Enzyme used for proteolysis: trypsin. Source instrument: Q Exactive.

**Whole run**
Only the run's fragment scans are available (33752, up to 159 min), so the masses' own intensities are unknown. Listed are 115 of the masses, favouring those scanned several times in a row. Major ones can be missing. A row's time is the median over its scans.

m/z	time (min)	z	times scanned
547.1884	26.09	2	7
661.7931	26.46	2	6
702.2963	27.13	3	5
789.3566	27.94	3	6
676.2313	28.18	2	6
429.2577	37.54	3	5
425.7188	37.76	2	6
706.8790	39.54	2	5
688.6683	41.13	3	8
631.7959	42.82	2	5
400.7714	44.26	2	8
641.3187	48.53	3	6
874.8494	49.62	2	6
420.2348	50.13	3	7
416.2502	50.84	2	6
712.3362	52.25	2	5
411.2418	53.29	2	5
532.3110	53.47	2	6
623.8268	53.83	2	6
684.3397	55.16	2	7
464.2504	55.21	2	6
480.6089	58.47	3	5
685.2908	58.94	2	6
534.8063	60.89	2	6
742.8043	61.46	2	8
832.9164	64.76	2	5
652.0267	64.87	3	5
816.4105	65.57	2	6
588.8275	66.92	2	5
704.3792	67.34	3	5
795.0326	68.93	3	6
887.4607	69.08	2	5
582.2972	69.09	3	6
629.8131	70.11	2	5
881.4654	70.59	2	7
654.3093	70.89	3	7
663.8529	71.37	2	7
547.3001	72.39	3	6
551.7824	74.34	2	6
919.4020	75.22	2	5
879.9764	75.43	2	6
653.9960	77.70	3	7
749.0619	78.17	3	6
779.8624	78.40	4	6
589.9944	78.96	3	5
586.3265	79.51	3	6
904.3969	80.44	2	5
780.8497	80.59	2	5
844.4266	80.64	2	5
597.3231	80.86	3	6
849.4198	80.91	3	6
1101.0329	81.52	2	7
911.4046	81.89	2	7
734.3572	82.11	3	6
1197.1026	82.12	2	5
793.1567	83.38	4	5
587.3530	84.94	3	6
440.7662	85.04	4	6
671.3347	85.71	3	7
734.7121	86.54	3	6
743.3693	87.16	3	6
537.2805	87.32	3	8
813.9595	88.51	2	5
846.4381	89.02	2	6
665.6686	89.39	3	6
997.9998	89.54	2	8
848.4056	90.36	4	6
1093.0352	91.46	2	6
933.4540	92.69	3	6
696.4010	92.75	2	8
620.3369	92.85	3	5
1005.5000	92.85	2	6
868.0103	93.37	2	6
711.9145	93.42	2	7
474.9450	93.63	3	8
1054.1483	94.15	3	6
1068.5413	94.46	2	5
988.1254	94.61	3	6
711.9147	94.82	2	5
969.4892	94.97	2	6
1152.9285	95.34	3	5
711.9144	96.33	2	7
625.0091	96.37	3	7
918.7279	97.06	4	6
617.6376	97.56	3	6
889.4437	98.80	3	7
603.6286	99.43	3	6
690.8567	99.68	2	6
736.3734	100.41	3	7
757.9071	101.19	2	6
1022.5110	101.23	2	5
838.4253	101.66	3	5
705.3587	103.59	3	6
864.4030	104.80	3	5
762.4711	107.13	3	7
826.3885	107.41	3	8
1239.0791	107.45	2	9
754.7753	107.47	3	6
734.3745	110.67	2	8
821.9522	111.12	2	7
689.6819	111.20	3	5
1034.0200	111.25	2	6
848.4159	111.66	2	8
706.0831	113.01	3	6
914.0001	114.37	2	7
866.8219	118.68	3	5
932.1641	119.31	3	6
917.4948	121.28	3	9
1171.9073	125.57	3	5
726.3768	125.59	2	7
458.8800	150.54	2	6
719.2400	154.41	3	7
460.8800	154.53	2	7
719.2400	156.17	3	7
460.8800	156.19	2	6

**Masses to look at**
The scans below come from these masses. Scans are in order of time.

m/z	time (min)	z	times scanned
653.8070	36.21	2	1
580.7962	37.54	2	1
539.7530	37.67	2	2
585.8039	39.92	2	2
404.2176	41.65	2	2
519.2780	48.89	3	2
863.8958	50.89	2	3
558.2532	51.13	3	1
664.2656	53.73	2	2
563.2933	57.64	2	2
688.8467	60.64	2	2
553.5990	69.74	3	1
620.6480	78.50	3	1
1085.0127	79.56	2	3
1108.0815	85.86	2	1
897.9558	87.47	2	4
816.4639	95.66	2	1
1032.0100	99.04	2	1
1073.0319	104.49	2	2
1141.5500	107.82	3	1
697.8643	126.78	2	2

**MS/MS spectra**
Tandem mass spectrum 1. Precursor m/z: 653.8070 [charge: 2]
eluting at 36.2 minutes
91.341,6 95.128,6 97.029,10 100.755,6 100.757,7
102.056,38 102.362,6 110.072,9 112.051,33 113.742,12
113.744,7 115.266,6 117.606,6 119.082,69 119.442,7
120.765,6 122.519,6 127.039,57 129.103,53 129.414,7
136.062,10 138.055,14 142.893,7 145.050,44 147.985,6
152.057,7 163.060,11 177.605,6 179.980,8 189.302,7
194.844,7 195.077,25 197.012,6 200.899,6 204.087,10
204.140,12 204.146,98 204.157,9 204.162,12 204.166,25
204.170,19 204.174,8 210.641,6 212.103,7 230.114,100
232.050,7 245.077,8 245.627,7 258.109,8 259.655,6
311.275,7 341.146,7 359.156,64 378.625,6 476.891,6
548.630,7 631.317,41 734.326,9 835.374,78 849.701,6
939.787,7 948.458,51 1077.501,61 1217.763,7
Matches: no peptide assigned

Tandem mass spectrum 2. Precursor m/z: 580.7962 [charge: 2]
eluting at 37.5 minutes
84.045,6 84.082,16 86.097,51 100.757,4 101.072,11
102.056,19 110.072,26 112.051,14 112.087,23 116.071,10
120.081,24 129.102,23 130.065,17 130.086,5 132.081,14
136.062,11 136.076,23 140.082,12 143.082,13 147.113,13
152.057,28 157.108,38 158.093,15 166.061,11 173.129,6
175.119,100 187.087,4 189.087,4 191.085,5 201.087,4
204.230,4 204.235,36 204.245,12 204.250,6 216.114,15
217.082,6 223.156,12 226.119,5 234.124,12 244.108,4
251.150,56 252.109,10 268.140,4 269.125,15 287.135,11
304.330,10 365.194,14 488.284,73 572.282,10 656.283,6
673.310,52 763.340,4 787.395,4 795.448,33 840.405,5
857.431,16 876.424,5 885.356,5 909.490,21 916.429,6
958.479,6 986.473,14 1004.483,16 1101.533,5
Matches:
  RQLC[Carbamidomethyl]DLAER (almost certain, 99%)
Ions assigned:
84.05,immonium E-H2O
86.10,immonium L/I
101.07,immonium Q
102.06,immonium E
112.09,immonium R-NH3
157.11,y1-H2O
158.09,y1-NH3
175.12,y1
268.14,b2-NH3
287.14,y2-NH3
488.28,y4
572.28,precursor-NH3 2+
656.28,b5-NH3
673.31,b5
763.34,y6
840.41,b7-NH3
857.43,b7
876.42,y7
958.48,a8
986.47,b8
1004.48,y8

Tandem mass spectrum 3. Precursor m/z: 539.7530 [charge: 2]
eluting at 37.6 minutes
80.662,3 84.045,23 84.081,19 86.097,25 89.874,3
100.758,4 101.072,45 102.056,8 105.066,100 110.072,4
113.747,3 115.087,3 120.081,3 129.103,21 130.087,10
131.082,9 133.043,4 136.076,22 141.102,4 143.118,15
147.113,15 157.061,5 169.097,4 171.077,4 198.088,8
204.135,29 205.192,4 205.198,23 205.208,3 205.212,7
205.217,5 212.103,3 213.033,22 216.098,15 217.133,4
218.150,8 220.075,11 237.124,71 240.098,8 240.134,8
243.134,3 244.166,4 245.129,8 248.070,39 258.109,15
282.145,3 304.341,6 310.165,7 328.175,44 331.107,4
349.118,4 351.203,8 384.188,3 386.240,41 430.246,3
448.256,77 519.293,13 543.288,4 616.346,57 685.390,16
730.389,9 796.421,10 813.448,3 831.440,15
Matches:
  SC[Carbamidomethyl]TNPAPFGK (almost certain, 99%)
Ions assigned:
84.08,immonium K-NH3
120.08,immonium F
129.10,y1-H2O
130.09,y1-NH3
133.04,immonium C(cam)
147.11,y1
204.14,y2
220.08,a2
248.07,b2
331.11,b3-H2O
349.12,b3
351.20,y3
384.19,internal-TNPA
430.25,y4-H2O
448.26,y4
519.29,y5
616.35,y6
730.39,y7
831.44,y8

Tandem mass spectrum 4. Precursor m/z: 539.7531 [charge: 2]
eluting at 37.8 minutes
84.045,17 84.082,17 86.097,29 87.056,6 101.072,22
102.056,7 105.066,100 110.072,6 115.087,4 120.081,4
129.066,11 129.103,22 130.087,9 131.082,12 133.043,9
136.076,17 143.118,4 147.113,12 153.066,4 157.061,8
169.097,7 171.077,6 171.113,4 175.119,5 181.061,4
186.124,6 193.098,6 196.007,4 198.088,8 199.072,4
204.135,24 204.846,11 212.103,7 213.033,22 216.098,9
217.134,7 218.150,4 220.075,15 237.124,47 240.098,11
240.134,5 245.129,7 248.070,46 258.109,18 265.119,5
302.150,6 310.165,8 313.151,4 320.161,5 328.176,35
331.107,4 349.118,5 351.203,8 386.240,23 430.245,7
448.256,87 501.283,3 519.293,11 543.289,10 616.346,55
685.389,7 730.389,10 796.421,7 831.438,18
Same precursor as scan 3 and at about the same time. Recurring here: that scan's y1, y2, y3, y4, y5, y6, y7 and y8.
Matches:
  SC[Carbamidomethyl]TNPAPFGK (almost certain, 99%)
Ions assigned:
84.08,immonium K-NH3
87.06,immonium N
120.08,immonium F
129.10,y1-H2O
130.09,y1-NH3
133.04,immonium C(cam)
147.11,y1
186.12,y2-H2O
204.14,y2
220.08,a2
248.07,b2
302.15,internal-PFG
313.15,internal-TNP
331.11,b3-H2O
349.12,b3
351.20,y3
430.25,y4-H2O
448.26,y4
519.29,y5
616.35,y6
730.39,y7
831.44,y8

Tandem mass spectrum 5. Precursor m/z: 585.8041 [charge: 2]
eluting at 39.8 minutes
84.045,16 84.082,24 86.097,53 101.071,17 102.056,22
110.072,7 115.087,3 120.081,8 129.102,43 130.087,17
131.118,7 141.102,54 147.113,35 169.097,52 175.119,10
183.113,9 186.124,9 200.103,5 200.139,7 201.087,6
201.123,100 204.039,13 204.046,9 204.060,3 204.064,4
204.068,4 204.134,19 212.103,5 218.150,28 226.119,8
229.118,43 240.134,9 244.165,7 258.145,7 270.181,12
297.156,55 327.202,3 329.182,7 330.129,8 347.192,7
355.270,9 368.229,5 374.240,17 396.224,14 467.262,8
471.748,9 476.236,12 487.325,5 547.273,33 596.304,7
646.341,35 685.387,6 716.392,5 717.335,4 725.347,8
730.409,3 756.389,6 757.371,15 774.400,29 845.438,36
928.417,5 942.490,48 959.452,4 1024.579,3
Matches:
  VEPAQVAEEAK (more likely than not, 75%)
Ions assigned:
84.05,immonium E-H2O
84.08,immonium K-NH3
101.07,immonium Q
102.06,immonium E
129.10,y1-H2O
130.09,y1-NH3
141.10,internal-PA-CO
147.11,y1
169.10,internal-PA
200.10,internal-AQ
200.14,y2-H2O
201.09,internal-AE
201.12,a2
218.15,y2
229.12,b2
297.16,internal-PAQ
329.18,y3-H2O
330.13,internal-AEE
347.19,y3
396.22,internal-PAQV
467.26,internal-PAQVA
471.75,y9 2+
476.24,y4
547.27,y5
596.30,internal-PAQVAE
646.34,y6
756.39,y7-H2O
757.37,y7-NH3
774.40,y7
845.44,y8
942.49,y9

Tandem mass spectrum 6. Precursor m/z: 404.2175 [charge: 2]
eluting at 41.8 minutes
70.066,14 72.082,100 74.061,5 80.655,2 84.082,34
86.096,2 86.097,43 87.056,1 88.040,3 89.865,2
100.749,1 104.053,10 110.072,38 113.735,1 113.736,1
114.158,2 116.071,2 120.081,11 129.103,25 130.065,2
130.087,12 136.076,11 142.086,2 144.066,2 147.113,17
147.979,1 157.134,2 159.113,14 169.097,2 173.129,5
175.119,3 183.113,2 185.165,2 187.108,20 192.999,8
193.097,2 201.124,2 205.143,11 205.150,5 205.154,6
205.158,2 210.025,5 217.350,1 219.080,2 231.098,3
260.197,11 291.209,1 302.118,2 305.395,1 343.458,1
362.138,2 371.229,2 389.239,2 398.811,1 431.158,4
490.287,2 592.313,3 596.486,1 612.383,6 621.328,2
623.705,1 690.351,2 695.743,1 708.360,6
Matches:
  VSMTELK (almost certain, 98%)
Ions assigned:
72.08,immonium V
74.06,immonium T
84.08,immonium K-NH3
86.10,immonium L/I
104.05,immonium M
129.10,y1-H2O
130.09,y1-NH3
147.11,y1
159.11,a2
169.10,b2-H2O
187.11,b2
219.08,internal-SM
231.10,internal-TE
260.20,y2
362.14,internal-MTE
371.23,y3-H2O
389.24,y3
490.29,y4
621.33,y5
690.35,y6-H2O
708.36,y6

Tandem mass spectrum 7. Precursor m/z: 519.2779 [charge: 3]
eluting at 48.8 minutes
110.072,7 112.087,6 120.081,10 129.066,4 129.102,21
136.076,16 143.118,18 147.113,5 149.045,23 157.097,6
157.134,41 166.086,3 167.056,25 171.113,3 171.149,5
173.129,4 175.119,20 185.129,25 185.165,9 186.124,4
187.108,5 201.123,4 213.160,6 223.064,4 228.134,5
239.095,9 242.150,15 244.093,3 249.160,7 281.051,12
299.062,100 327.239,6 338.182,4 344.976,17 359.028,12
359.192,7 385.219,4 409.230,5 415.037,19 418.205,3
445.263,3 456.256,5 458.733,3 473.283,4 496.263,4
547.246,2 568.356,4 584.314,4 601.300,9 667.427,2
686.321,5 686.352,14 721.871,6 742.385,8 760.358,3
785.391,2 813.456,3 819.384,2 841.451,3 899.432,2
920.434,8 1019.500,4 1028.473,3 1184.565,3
Matches:
  LAGIGVENVEENRR (almost certain, 99%)
Ions assigned:
112.09,immonium R-NH3
157.13,a2
175.12,y1
185.13,b2
228.13,internal-GIG
242.15,b3
445.26,y3
458.73,y7 2+
601.30,y10 2+
686.32,y5-NH3
686.35,y12 2+
721.87,y13 2+
785.39,y6-NH3
899.43,y7-NH3
1028.47,y8-NH3
1184.57,y10-NH3

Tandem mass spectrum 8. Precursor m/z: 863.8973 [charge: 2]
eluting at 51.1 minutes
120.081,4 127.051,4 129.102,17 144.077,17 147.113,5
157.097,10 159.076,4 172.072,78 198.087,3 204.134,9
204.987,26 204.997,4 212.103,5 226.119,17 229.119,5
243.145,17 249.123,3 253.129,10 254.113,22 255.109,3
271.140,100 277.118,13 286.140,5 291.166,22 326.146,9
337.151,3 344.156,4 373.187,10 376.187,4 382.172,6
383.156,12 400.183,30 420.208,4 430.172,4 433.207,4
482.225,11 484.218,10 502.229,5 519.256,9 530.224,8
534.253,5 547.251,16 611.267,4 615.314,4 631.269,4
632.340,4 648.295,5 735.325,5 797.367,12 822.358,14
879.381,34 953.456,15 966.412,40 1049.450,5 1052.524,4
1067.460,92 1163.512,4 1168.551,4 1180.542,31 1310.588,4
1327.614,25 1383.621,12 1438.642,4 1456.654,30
Matches:
  NGVEFITSGSSNNESGK (almost certain, 99%)
Ions assigned:
120.08,immonium F
129.10,y1-H2O
144.08,a2
147.11,y1
157.10,internal-GV
172.07,b2
204.13,y2
229.12,internal-VE
243.15,a3
249.12,internal-EF-CO
253.13,b3-H2O
254.11,b3-NH3
271.14,b3
277.12,internal-EF
286.14,internal-GVE
291.17,y3
376.19,internal-VEF
382.17,b4-H2O
383.16,b4-NH3
400.18,b4
420.21,y4
433.21,internal-GVEF
519.26,a5
530.22,b5-NH3
534.25,y5
547.25,b5
631.27,y6-NH3
648.30,y6
735.33,y7
822.36,y8
879.38,y9
966.41,y10
1049.45,y11-H2O
1067.46,y11
1163.51,y12-NH3
1180.54,y12
1310.59,y13-NH3
1327.61,y13
1438.64,y14-H2O
1456.65,y14
Probably co-isolated: TGGGASEDVGVSVEGYDK, 2+, precursor 863.89. Ions: b2 159.08, b5 344.16, y4 482.23, y5 611.27, y7 797.37, y9 953.46, y10 1052.52, y13 1383.62

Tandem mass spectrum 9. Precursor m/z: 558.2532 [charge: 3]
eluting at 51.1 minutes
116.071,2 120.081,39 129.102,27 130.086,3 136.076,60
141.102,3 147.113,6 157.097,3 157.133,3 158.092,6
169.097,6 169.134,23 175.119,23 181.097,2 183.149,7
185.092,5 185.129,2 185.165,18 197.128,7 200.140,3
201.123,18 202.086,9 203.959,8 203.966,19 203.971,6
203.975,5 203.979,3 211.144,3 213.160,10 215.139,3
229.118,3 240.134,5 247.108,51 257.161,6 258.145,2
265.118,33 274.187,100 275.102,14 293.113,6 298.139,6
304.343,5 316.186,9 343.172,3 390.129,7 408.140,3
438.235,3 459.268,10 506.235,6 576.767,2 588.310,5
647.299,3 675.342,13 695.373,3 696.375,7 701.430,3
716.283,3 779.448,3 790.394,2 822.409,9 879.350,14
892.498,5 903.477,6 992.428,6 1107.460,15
Matches:
  EYDIYRADEEDVR (highly likely, 90%)
Ions assigned:
136.08,immonium Y
158.09,y1-NH3
175.12,y1
257.16,y2-NH3
265.12,a2
274.19,y2
275.10,b2-H2O
293.11,b2
343.17,internal-RAD
390.13,b3-H2O
408.14,b3
506.24,internal-YRAD
576.77,y9 2+
647.30,y5

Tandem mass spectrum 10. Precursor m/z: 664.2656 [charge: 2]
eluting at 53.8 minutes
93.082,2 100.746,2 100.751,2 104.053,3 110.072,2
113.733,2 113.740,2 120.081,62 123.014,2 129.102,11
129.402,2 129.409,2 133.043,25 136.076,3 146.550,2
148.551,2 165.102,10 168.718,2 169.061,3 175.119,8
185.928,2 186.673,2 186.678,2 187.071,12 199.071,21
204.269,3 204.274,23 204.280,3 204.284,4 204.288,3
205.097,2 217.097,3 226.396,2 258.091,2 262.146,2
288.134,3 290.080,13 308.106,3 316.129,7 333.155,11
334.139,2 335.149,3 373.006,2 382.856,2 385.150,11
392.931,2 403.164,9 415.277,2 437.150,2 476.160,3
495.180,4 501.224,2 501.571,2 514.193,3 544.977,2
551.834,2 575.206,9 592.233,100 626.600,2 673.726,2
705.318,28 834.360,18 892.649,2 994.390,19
Matches:
  EGFC[Carbamidomethyl]ELPC[Carbamidomethyl]C[Carbamidomethyl]R (almost certain, 99%)
Ions assigned:
120.08,immonium F
133.04,immonium C(cam)
169.06,b2-H2O
175.12,y1
187.07,b2
205.10,internal-GF
258.09,internal-PC[Carbamidomethyl]
290.08,internal-C[Carbamidomethyl]E
308.11,internal-FC[Carbamidomethyl]
316.13,b3-H2O
334.14,b3
335.15,y2
403.16,internal-C[Carbamidomethyl]EL
437.15,internal-FC[Carbamidomethyl]E
476.16,b4-H2O
495.18,y3
575.21,y4-NH3
592.23,y4
705.32,y5
834.36,y6
994.39,y7

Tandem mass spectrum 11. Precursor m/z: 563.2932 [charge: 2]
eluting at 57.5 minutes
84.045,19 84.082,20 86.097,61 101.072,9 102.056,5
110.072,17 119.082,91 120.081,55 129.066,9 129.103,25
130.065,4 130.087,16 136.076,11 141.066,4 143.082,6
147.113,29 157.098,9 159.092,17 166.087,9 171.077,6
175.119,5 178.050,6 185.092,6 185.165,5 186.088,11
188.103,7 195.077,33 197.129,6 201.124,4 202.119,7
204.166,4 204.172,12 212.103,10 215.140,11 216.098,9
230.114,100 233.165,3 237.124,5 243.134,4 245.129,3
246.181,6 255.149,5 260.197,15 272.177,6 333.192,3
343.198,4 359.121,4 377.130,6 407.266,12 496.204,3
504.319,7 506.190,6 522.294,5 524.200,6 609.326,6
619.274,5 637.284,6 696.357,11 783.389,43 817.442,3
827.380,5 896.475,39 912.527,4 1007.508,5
Matches:
  TQISSSDFLK (almost certain, 99%)
Ions assigned:
84.05,immonium Q-NH3
84.08,immonium K-NH3
86.10,immonium L/I
101.07,immonium Q
120.08,immonium F
129.10,y1-H2O
130.09,y1-NH3
147.11,y1
201.12,internal-IS
202.12,a2
212.10,b2-H2O
230.11,b2
260.20,y2
343.20,b3
377.13,internal-SSSD
407.27,y3
522.29,y4
609.33,y5
696.36,y6
783.39,y7
896.48,y8
1007.51,y9-NH3

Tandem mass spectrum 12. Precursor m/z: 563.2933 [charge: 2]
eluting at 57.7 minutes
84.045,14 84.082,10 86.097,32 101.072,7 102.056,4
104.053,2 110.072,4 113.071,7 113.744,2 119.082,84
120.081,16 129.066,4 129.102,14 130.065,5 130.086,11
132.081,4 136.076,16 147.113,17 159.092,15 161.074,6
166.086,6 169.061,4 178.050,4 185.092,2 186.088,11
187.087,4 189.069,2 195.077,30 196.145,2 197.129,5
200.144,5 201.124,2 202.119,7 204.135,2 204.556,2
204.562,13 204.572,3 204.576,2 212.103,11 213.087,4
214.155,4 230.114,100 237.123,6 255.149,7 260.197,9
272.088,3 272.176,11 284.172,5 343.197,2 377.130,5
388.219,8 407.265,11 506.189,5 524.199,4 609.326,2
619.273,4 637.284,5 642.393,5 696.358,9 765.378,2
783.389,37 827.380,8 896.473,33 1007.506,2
The same precursor as scan 11 and at about the same time. The peaks in common include scan 11's b3, y1, y2, y3, y5, y6, y7 and y8.
Matches:
  TQISSSDFLK (almost certain, 99%)
Ions assigned:
84.05,immonium Q-NH3
84.08,immonium K-NH3
86.10,immonium L/I
101.07,immonium Q
120.08,immonium F
129.10,y1-H2O
130.09,y1-NH3
147.11,y1
201.12,internal-IS
202.12,a2
212.10,b2-H2O
213.09,b2-NH3
230.11,b2
260.20,y2
343.20,b3
377.13,internal-SSSD
407.27,y3
609.33,y5
696.36,y6
765.38,y7-H2O
783.39,y7
896.47,y8
1007.51,y9-NH3

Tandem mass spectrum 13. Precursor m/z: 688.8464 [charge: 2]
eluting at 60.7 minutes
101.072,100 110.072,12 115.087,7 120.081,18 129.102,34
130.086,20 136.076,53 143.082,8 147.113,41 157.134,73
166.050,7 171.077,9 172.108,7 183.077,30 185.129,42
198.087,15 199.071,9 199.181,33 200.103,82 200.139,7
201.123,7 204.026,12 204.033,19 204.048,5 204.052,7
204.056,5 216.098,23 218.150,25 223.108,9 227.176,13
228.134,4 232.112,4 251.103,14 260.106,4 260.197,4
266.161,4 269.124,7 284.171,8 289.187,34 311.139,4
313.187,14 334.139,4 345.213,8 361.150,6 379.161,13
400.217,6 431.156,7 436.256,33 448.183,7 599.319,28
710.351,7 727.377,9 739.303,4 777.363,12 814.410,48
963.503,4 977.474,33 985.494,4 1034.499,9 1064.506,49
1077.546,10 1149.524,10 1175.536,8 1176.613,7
Matches:
  LAQSYSQYFAAK (almost certain, 99%)
Ions assigned:
101.07,immonium Q
115.09,internal-AA-CO
120.08,immonium F
129.10,y1-H2O
130.09,y1-NH3
136.08,immonium Y
143.08,internal-AA
147.11,y1
157.13,a2
172.11,internal-AQ-CO
185.13,b2
198.09,internal-QS-H2O
200.10,internal-AQ
200.14,y2-H2O
201.12,y2-NH3
216.10,internal-QS
218.15,y2
223.11,internal-SY-CO
251.10,internal-SY
289.19,y3
311.14,internal-YF
313.19,b3
361.15,internal-QSY-H2O
379.16,internal-QSY
400.22,b4
436.26,y4
599.32,y5
710.35,y6-NH3
727.38,y6
814.41,y7
977.47,y8
1064.51,y9
1175.54,y10-NH3

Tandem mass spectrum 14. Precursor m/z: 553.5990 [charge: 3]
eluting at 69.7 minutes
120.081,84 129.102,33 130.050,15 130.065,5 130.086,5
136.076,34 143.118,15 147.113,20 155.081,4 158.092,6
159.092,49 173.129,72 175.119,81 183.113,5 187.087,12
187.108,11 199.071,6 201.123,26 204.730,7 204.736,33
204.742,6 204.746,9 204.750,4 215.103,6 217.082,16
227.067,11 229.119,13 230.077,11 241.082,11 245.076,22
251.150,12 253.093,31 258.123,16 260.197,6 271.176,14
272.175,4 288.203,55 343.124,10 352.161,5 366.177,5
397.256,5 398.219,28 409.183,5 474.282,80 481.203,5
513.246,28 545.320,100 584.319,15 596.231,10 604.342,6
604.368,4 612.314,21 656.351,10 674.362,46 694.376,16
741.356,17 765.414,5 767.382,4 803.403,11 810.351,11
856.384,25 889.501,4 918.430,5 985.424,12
Matches:
  FLHDVEDEEAWIR (almost certain, 99%)
Ions assigned:
120.08,immonium F
158.09,y1-NH3
159.09,immonium W
175.12,y1
187.11,internal-DV-CO
201.12,internal-VE-CO
215.10,internal-DV
217.08,internal-ED-CO
227.07,internal-ED-H2O
229.12,internal-VE
245.08,internal-ED
251.15,internal-LH
253.09,internal-HD
258.12,internal-AW
271.18,y2-NH3
288.20,y2
352.16,internal-HDV
366.18,internal-LHD
398.22,b3
474.28,y3
481.20,internal-HDVE
513.25,b4
545.32,y4
584.32,a5
612.31,b5
656.35,y5-H2O
674.36,y5
741.36,b6
803.40,y6
856.38,b7
918.43,y7
985.42,b8

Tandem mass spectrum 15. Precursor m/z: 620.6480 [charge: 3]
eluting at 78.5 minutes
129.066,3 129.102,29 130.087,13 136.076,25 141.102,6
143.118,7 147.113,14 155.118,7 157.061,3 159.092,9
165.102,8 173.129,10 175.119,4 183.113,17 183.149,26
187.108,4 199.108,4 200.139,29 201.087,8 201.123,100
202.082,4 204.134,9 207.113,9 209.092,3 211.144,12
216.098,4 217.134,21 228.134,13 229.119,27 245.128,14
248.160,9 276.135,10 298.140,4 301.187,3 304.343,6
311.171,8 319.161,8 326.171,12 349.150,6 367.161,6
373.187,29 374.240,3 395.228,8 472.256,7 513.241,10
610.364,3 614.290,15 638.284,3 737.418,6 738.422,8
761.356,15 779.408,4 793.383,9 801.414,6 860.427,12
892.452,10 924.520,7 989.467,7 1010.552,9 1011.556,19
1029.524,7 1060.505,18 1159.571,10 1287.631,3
Matches:
  LSQPFQVAEVFTGHDGK (almost certain, 99%)
Ions assigned:
129.10,y1-H2O
130.09,y1-NH3
147.11,y1
173.13,a2
183.11,b2-H2O
187.11,y2-NH3
201.12,b2
204.13,y2
301.19,a3
311.17,b3-H2O
319.16,y3
373.19,internal-QPF
472.26,internal-PFQV
513.24,y5
614.29,y6
761.36,y7
860.43,y8
989.47,y9
1060.51,y10
1159.57,y11
1287.63,y12

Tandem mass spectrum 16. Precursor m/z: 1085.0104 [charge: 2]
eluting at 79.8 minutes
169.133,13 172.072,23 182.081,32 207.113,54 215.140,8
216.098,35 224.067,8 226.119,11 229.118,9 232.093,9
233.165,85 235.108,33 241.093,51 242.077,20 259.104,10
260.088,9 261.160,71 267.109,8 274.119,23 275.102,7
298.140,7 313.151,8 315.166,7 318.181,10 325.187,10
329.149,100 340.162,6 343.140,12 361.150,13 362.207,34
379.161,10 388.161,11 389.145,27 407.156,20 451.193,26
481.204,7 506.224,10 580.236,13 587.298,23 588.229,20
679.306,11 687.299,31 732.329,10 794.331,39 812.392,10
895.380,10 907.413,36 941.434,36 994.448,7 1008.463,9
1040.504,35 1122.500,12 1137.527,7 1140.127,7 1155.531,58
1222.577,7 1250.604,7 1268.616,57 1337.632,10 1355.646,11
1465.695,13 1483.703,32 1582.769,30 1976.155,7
Matches:
  FLTPSEHEVDISQVNGSFY (almost certain, 99%)
Ions assigned:
172.07,internal-NG
182.08,y1
207.11,internal-SF-CO
215.14,internal-LT
216.10,internal-SQ
229.12,internal-EV
233.17,a2
235.11,internal-SF
241.09,internal-NGS-H2O
259.10,internal-NGS
261.16,b2
267.11,internal-EH
315.17,internal-SQV
329.15,y2
362.21,b3
451.19,internal-PSEH
481.20,internal-HEVD
580.24,internal-PSEHE
679.31,internal-PSEHEV
812.39,b7
941.43,b8
1040.50,b9
1137.53,b10-H2O
1155.53,b10
1250.60,b11-H2O
1268.62,b11
1337.63,b12-H2O
1355.65,b12
1465.70,b13-H2O
1483.70,b13
1582.77,b14

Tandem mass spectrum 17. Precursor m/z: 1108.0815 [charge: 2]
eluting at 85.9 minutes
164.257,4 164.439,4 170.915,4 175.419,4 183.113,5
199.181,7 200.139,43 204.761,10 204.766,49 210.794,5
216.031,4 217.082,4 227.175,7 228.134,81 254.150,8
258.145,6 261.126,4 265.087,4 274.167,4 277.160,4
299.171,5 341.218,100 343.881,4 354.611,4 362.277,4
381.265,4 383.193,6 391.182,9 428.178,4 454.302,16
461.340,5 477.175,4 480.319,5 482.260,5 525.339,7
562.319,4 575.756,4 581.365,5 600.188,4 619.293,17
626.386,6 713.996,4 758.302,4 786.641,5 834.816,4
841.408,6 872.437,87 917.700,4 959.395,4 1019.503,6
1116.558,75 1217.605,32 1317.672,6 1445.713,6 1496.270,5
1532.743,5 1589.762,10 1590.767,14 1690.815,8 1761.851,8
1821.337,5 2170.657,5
Matches:
  NILIATGSEVTPFPGVEVDEK (almost certain, 99%)
Ions assigned:
199.18,internal-IL-CO
200.14,a2
217.08,internal-SE
227.18,internal-IL
228.13,b2
254.15,internal-PGV
258.15,y2-H2O
341.22,b3
383.19,internal-PGVE
391.18,y3
454.30,b4
482.26,internal-PGVEV
525.34,b5
619.29,y5
626.39,b6
872.44,y8
1019.50,y9
1116.56,y10
1217.61,y11
1445.71,y13
1532.74,y14
1589.76,y15
1590.77,y15 13C
1690.82,y16
1761.85,y17

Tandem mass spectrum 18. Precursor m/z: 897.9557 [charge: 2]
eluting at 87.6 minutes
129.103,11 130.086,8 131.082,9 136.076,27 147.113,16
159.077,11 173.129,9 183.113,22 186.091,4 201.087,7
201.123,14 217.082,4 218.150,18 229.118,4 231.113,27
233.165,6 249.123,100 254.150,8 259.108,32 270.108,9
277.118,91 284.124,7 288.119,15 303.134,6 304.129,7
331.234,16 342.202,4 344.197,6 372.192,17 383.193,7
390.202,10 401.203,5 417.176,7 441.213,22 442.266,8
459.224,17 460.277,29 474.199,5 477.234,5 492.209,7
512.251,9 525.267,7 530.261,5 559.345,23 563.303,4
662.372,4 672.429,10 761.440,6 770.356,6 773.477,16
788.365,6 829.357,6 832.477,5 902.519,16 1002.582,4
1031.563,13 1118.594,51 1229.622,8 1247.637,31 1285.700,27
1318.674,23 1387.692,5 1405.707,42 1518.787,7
Matches:
  EFLSAESEETLVELAK (almost certain, 99%)
Ions assigned:
129.10,y1-H2O
130.09,y1-NH3
131.08,internal-SA-CO
147.11,y1
159.08,internal-SA
201.09,internal-AE
201.12,y2-NH3
217.08,internal-ES
218.15,y2
229.12,internal-VE
249.12,a2
259.11,b2-H2O
270.11,internal-SAE-H2O
277.12,b2
288.12,internal-SAE
331.23,y3
342.20,internal-LVE
372.19,b3-H2O
390.20,b3
401.20,internal-LSAE
442.27,y4-H2O
459.22,b4-H2O
460.28,y4
477.23,b4
530.26,b5-H2O
559.35,y5
672.43,y6
773.48,y7
902.52,y8
1031.56,y9
1118.59,y10
1229.62,y11-H2O
1247.64,y11
1318.67,y12
1387.69,y13-H2O
1405.71,y13
1518.79,y14

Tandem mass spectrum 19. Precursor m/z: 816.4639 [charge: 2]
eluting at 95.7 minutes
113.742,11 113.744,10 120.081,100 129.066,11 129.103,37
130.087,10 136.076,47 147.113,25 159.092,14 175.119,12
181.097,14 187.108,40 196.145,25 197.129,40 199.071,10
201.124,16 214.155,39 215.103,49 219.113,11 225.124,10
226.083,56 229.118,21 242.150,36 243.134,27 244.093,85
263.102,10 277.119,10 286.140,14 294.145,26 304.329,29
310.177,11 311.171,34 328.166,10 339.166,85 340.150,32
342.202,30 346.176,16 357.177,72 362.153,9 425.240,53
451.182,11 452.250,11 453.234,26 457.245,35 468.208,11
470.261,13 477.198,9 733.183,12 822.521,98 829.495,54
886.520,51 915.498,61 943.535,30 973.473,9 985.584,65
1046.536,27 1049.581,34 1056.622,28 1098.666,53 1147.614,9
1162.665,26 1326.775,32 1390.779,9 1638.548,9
Matches:
  QLDILYPM[Oxidation]ILAVAR (highly likely, 90%)
Ions assigned:
136.08,immonium Y
175.12,y1
214.16,a2
225.12,b2-NH3
242.15,b2
339.17,b3-H2O
340.15,b3-NH3
342.20,internal-LDI
357.18,b3
452.25,b4-H2O
453.23,b4-NH3
470.26,b4
822.52,y8-CH4SO
886.52,y8
973.47,b8-NH3
985.58,y9-CH4SO
1049.58,y9
1098.67,y10-CH4SO
1162.67,y10
1326.78,y12-CH4SO
1390.78,y12

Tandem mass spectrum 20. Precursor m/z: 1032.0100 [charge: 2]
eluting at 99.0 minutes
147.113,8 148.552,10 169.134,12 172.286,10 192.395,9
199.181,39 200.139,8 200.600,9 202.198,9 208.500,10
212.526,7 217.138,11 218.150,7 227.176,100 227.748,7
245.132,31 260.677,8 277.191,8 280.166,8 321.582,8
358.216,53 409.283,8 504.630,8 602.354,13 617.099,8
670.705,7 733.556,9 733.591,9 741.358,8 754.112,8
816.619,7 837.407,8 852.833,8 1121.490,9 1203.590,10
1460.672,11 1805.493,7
Matches:
  LLMLMEENEDEIAEALAK selected as M+1 (highly likely, 90%)
Ions assigned:
147.11,y1
199.18,a2
200.14,y2-H2O
217.14,internal-LM-CO
218.15,y2
227.18,b2
245.13,internal-LM
358.22,b3
602.35,y6
1460.67,b12

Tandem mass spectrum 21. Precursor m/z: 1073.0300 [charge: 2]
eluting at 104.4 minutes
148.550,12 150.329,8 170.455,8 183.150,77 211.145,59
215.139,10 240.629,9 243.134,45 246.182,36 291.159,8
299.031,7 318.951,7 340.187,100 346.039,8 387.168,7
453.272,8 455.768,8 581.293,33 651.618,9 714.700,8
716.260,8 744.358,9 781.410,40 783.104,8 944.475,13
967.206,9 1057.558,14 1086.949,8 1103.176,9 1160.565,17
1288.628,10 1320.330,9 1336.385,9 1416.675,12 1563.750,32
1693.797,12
Matches:
  LEPLEFQQCLYSLGYDVK (almost certain, 99%)
Ions assigned:
183.15,internal-PL-CO
211.15,internal-PL
215.14,a2
243.13,b2
246.18,y2
340.19,b3
453.27,b4
581.29,y5
781.41,y7
944.48,y8
1057.56,y9
1160.57,y10
1288.63,y11
1416.68,y12
1563.75,y13

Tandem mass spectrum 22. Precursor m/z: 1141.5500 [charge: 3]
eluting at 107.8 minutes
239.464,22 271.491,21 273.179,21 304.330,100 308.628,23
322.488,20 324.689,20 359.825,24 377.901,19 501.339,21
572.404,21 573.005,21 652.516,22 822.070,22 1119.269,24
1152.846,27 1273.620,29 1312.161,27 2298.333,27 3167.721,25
Matches: no peptide assigned

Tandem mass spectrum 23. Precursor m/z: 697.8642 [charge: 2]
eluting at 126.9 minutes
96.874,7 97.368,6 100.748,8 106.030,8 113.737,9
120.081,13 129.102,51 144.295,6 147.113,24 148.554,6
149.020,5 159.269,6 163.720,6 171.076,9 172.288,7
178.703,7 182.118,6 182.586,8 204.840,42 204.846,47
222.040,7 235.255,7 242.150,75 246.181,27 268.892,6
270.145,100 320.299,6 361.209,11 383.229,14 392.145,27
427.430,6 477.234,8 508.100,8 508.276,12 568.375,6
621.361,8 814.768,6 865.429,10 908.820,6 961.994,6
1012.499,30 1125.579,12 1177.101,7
Matches:
  [Acetyl]-AGVLFEDIFDVK (almost certain, 99%)
Ions assigned:
120.08,immonium F
129.10,y1-H2O
147.11,y1
171.08,b2
242.15,a3
246.18,y2
270.15,b3
361.21,y3
383.23,b4
392.15,internal-FED
508.28,y4
621.36,y5
865.43,y7
1012.50,y8
1125.58,y9

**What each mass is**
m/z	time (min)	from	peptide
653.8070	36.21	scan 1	unlabelled
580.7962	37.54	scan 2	RQLC[Carbamidomethyl]DLAER
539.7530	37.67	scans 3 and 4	SC[Carbamidomethyl]TNPAPFGK
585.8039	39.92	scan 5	VEPAQVAEEAK (uncertain)
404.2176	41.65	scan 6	VSMTELK
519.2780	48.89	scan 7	LAGIGVENVEENRR
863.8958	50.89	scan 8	NGVEFITSGSSNNESGK
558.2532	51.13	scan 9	EYDIYRADEEDVR
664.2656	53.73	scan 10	EGFC[Carbamidomethyl]ELPC[Carbamidomethyl]C[Carbamidomethyl]R
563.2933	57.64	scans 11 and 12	TQISSSDFLK
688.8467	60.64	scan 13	LAQSYSQYFAAK
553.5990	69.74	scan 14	FLHDVEDEEAWIR
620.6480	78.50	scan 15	LSQPFQVAEVFTGHDGK
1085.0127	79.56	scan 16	FLTPSEHEVDISQVNGSFY
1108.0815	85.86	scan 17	NILIATGSEVTPFPGVEVDEK
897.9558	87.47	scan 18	EFLSAESEETLVELAK
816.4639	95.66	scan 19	QLDILYPM[Oxidation]ILAVAR
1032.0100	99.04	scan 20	LLMLMEENEDEIAEALAK selected as M+1
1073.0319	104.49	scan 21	LEPLEFQQCLYSLGYDVK
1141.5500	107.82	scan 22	unlabelled
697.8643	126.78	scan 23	[Acetyl]-AGVLFEDIFDVK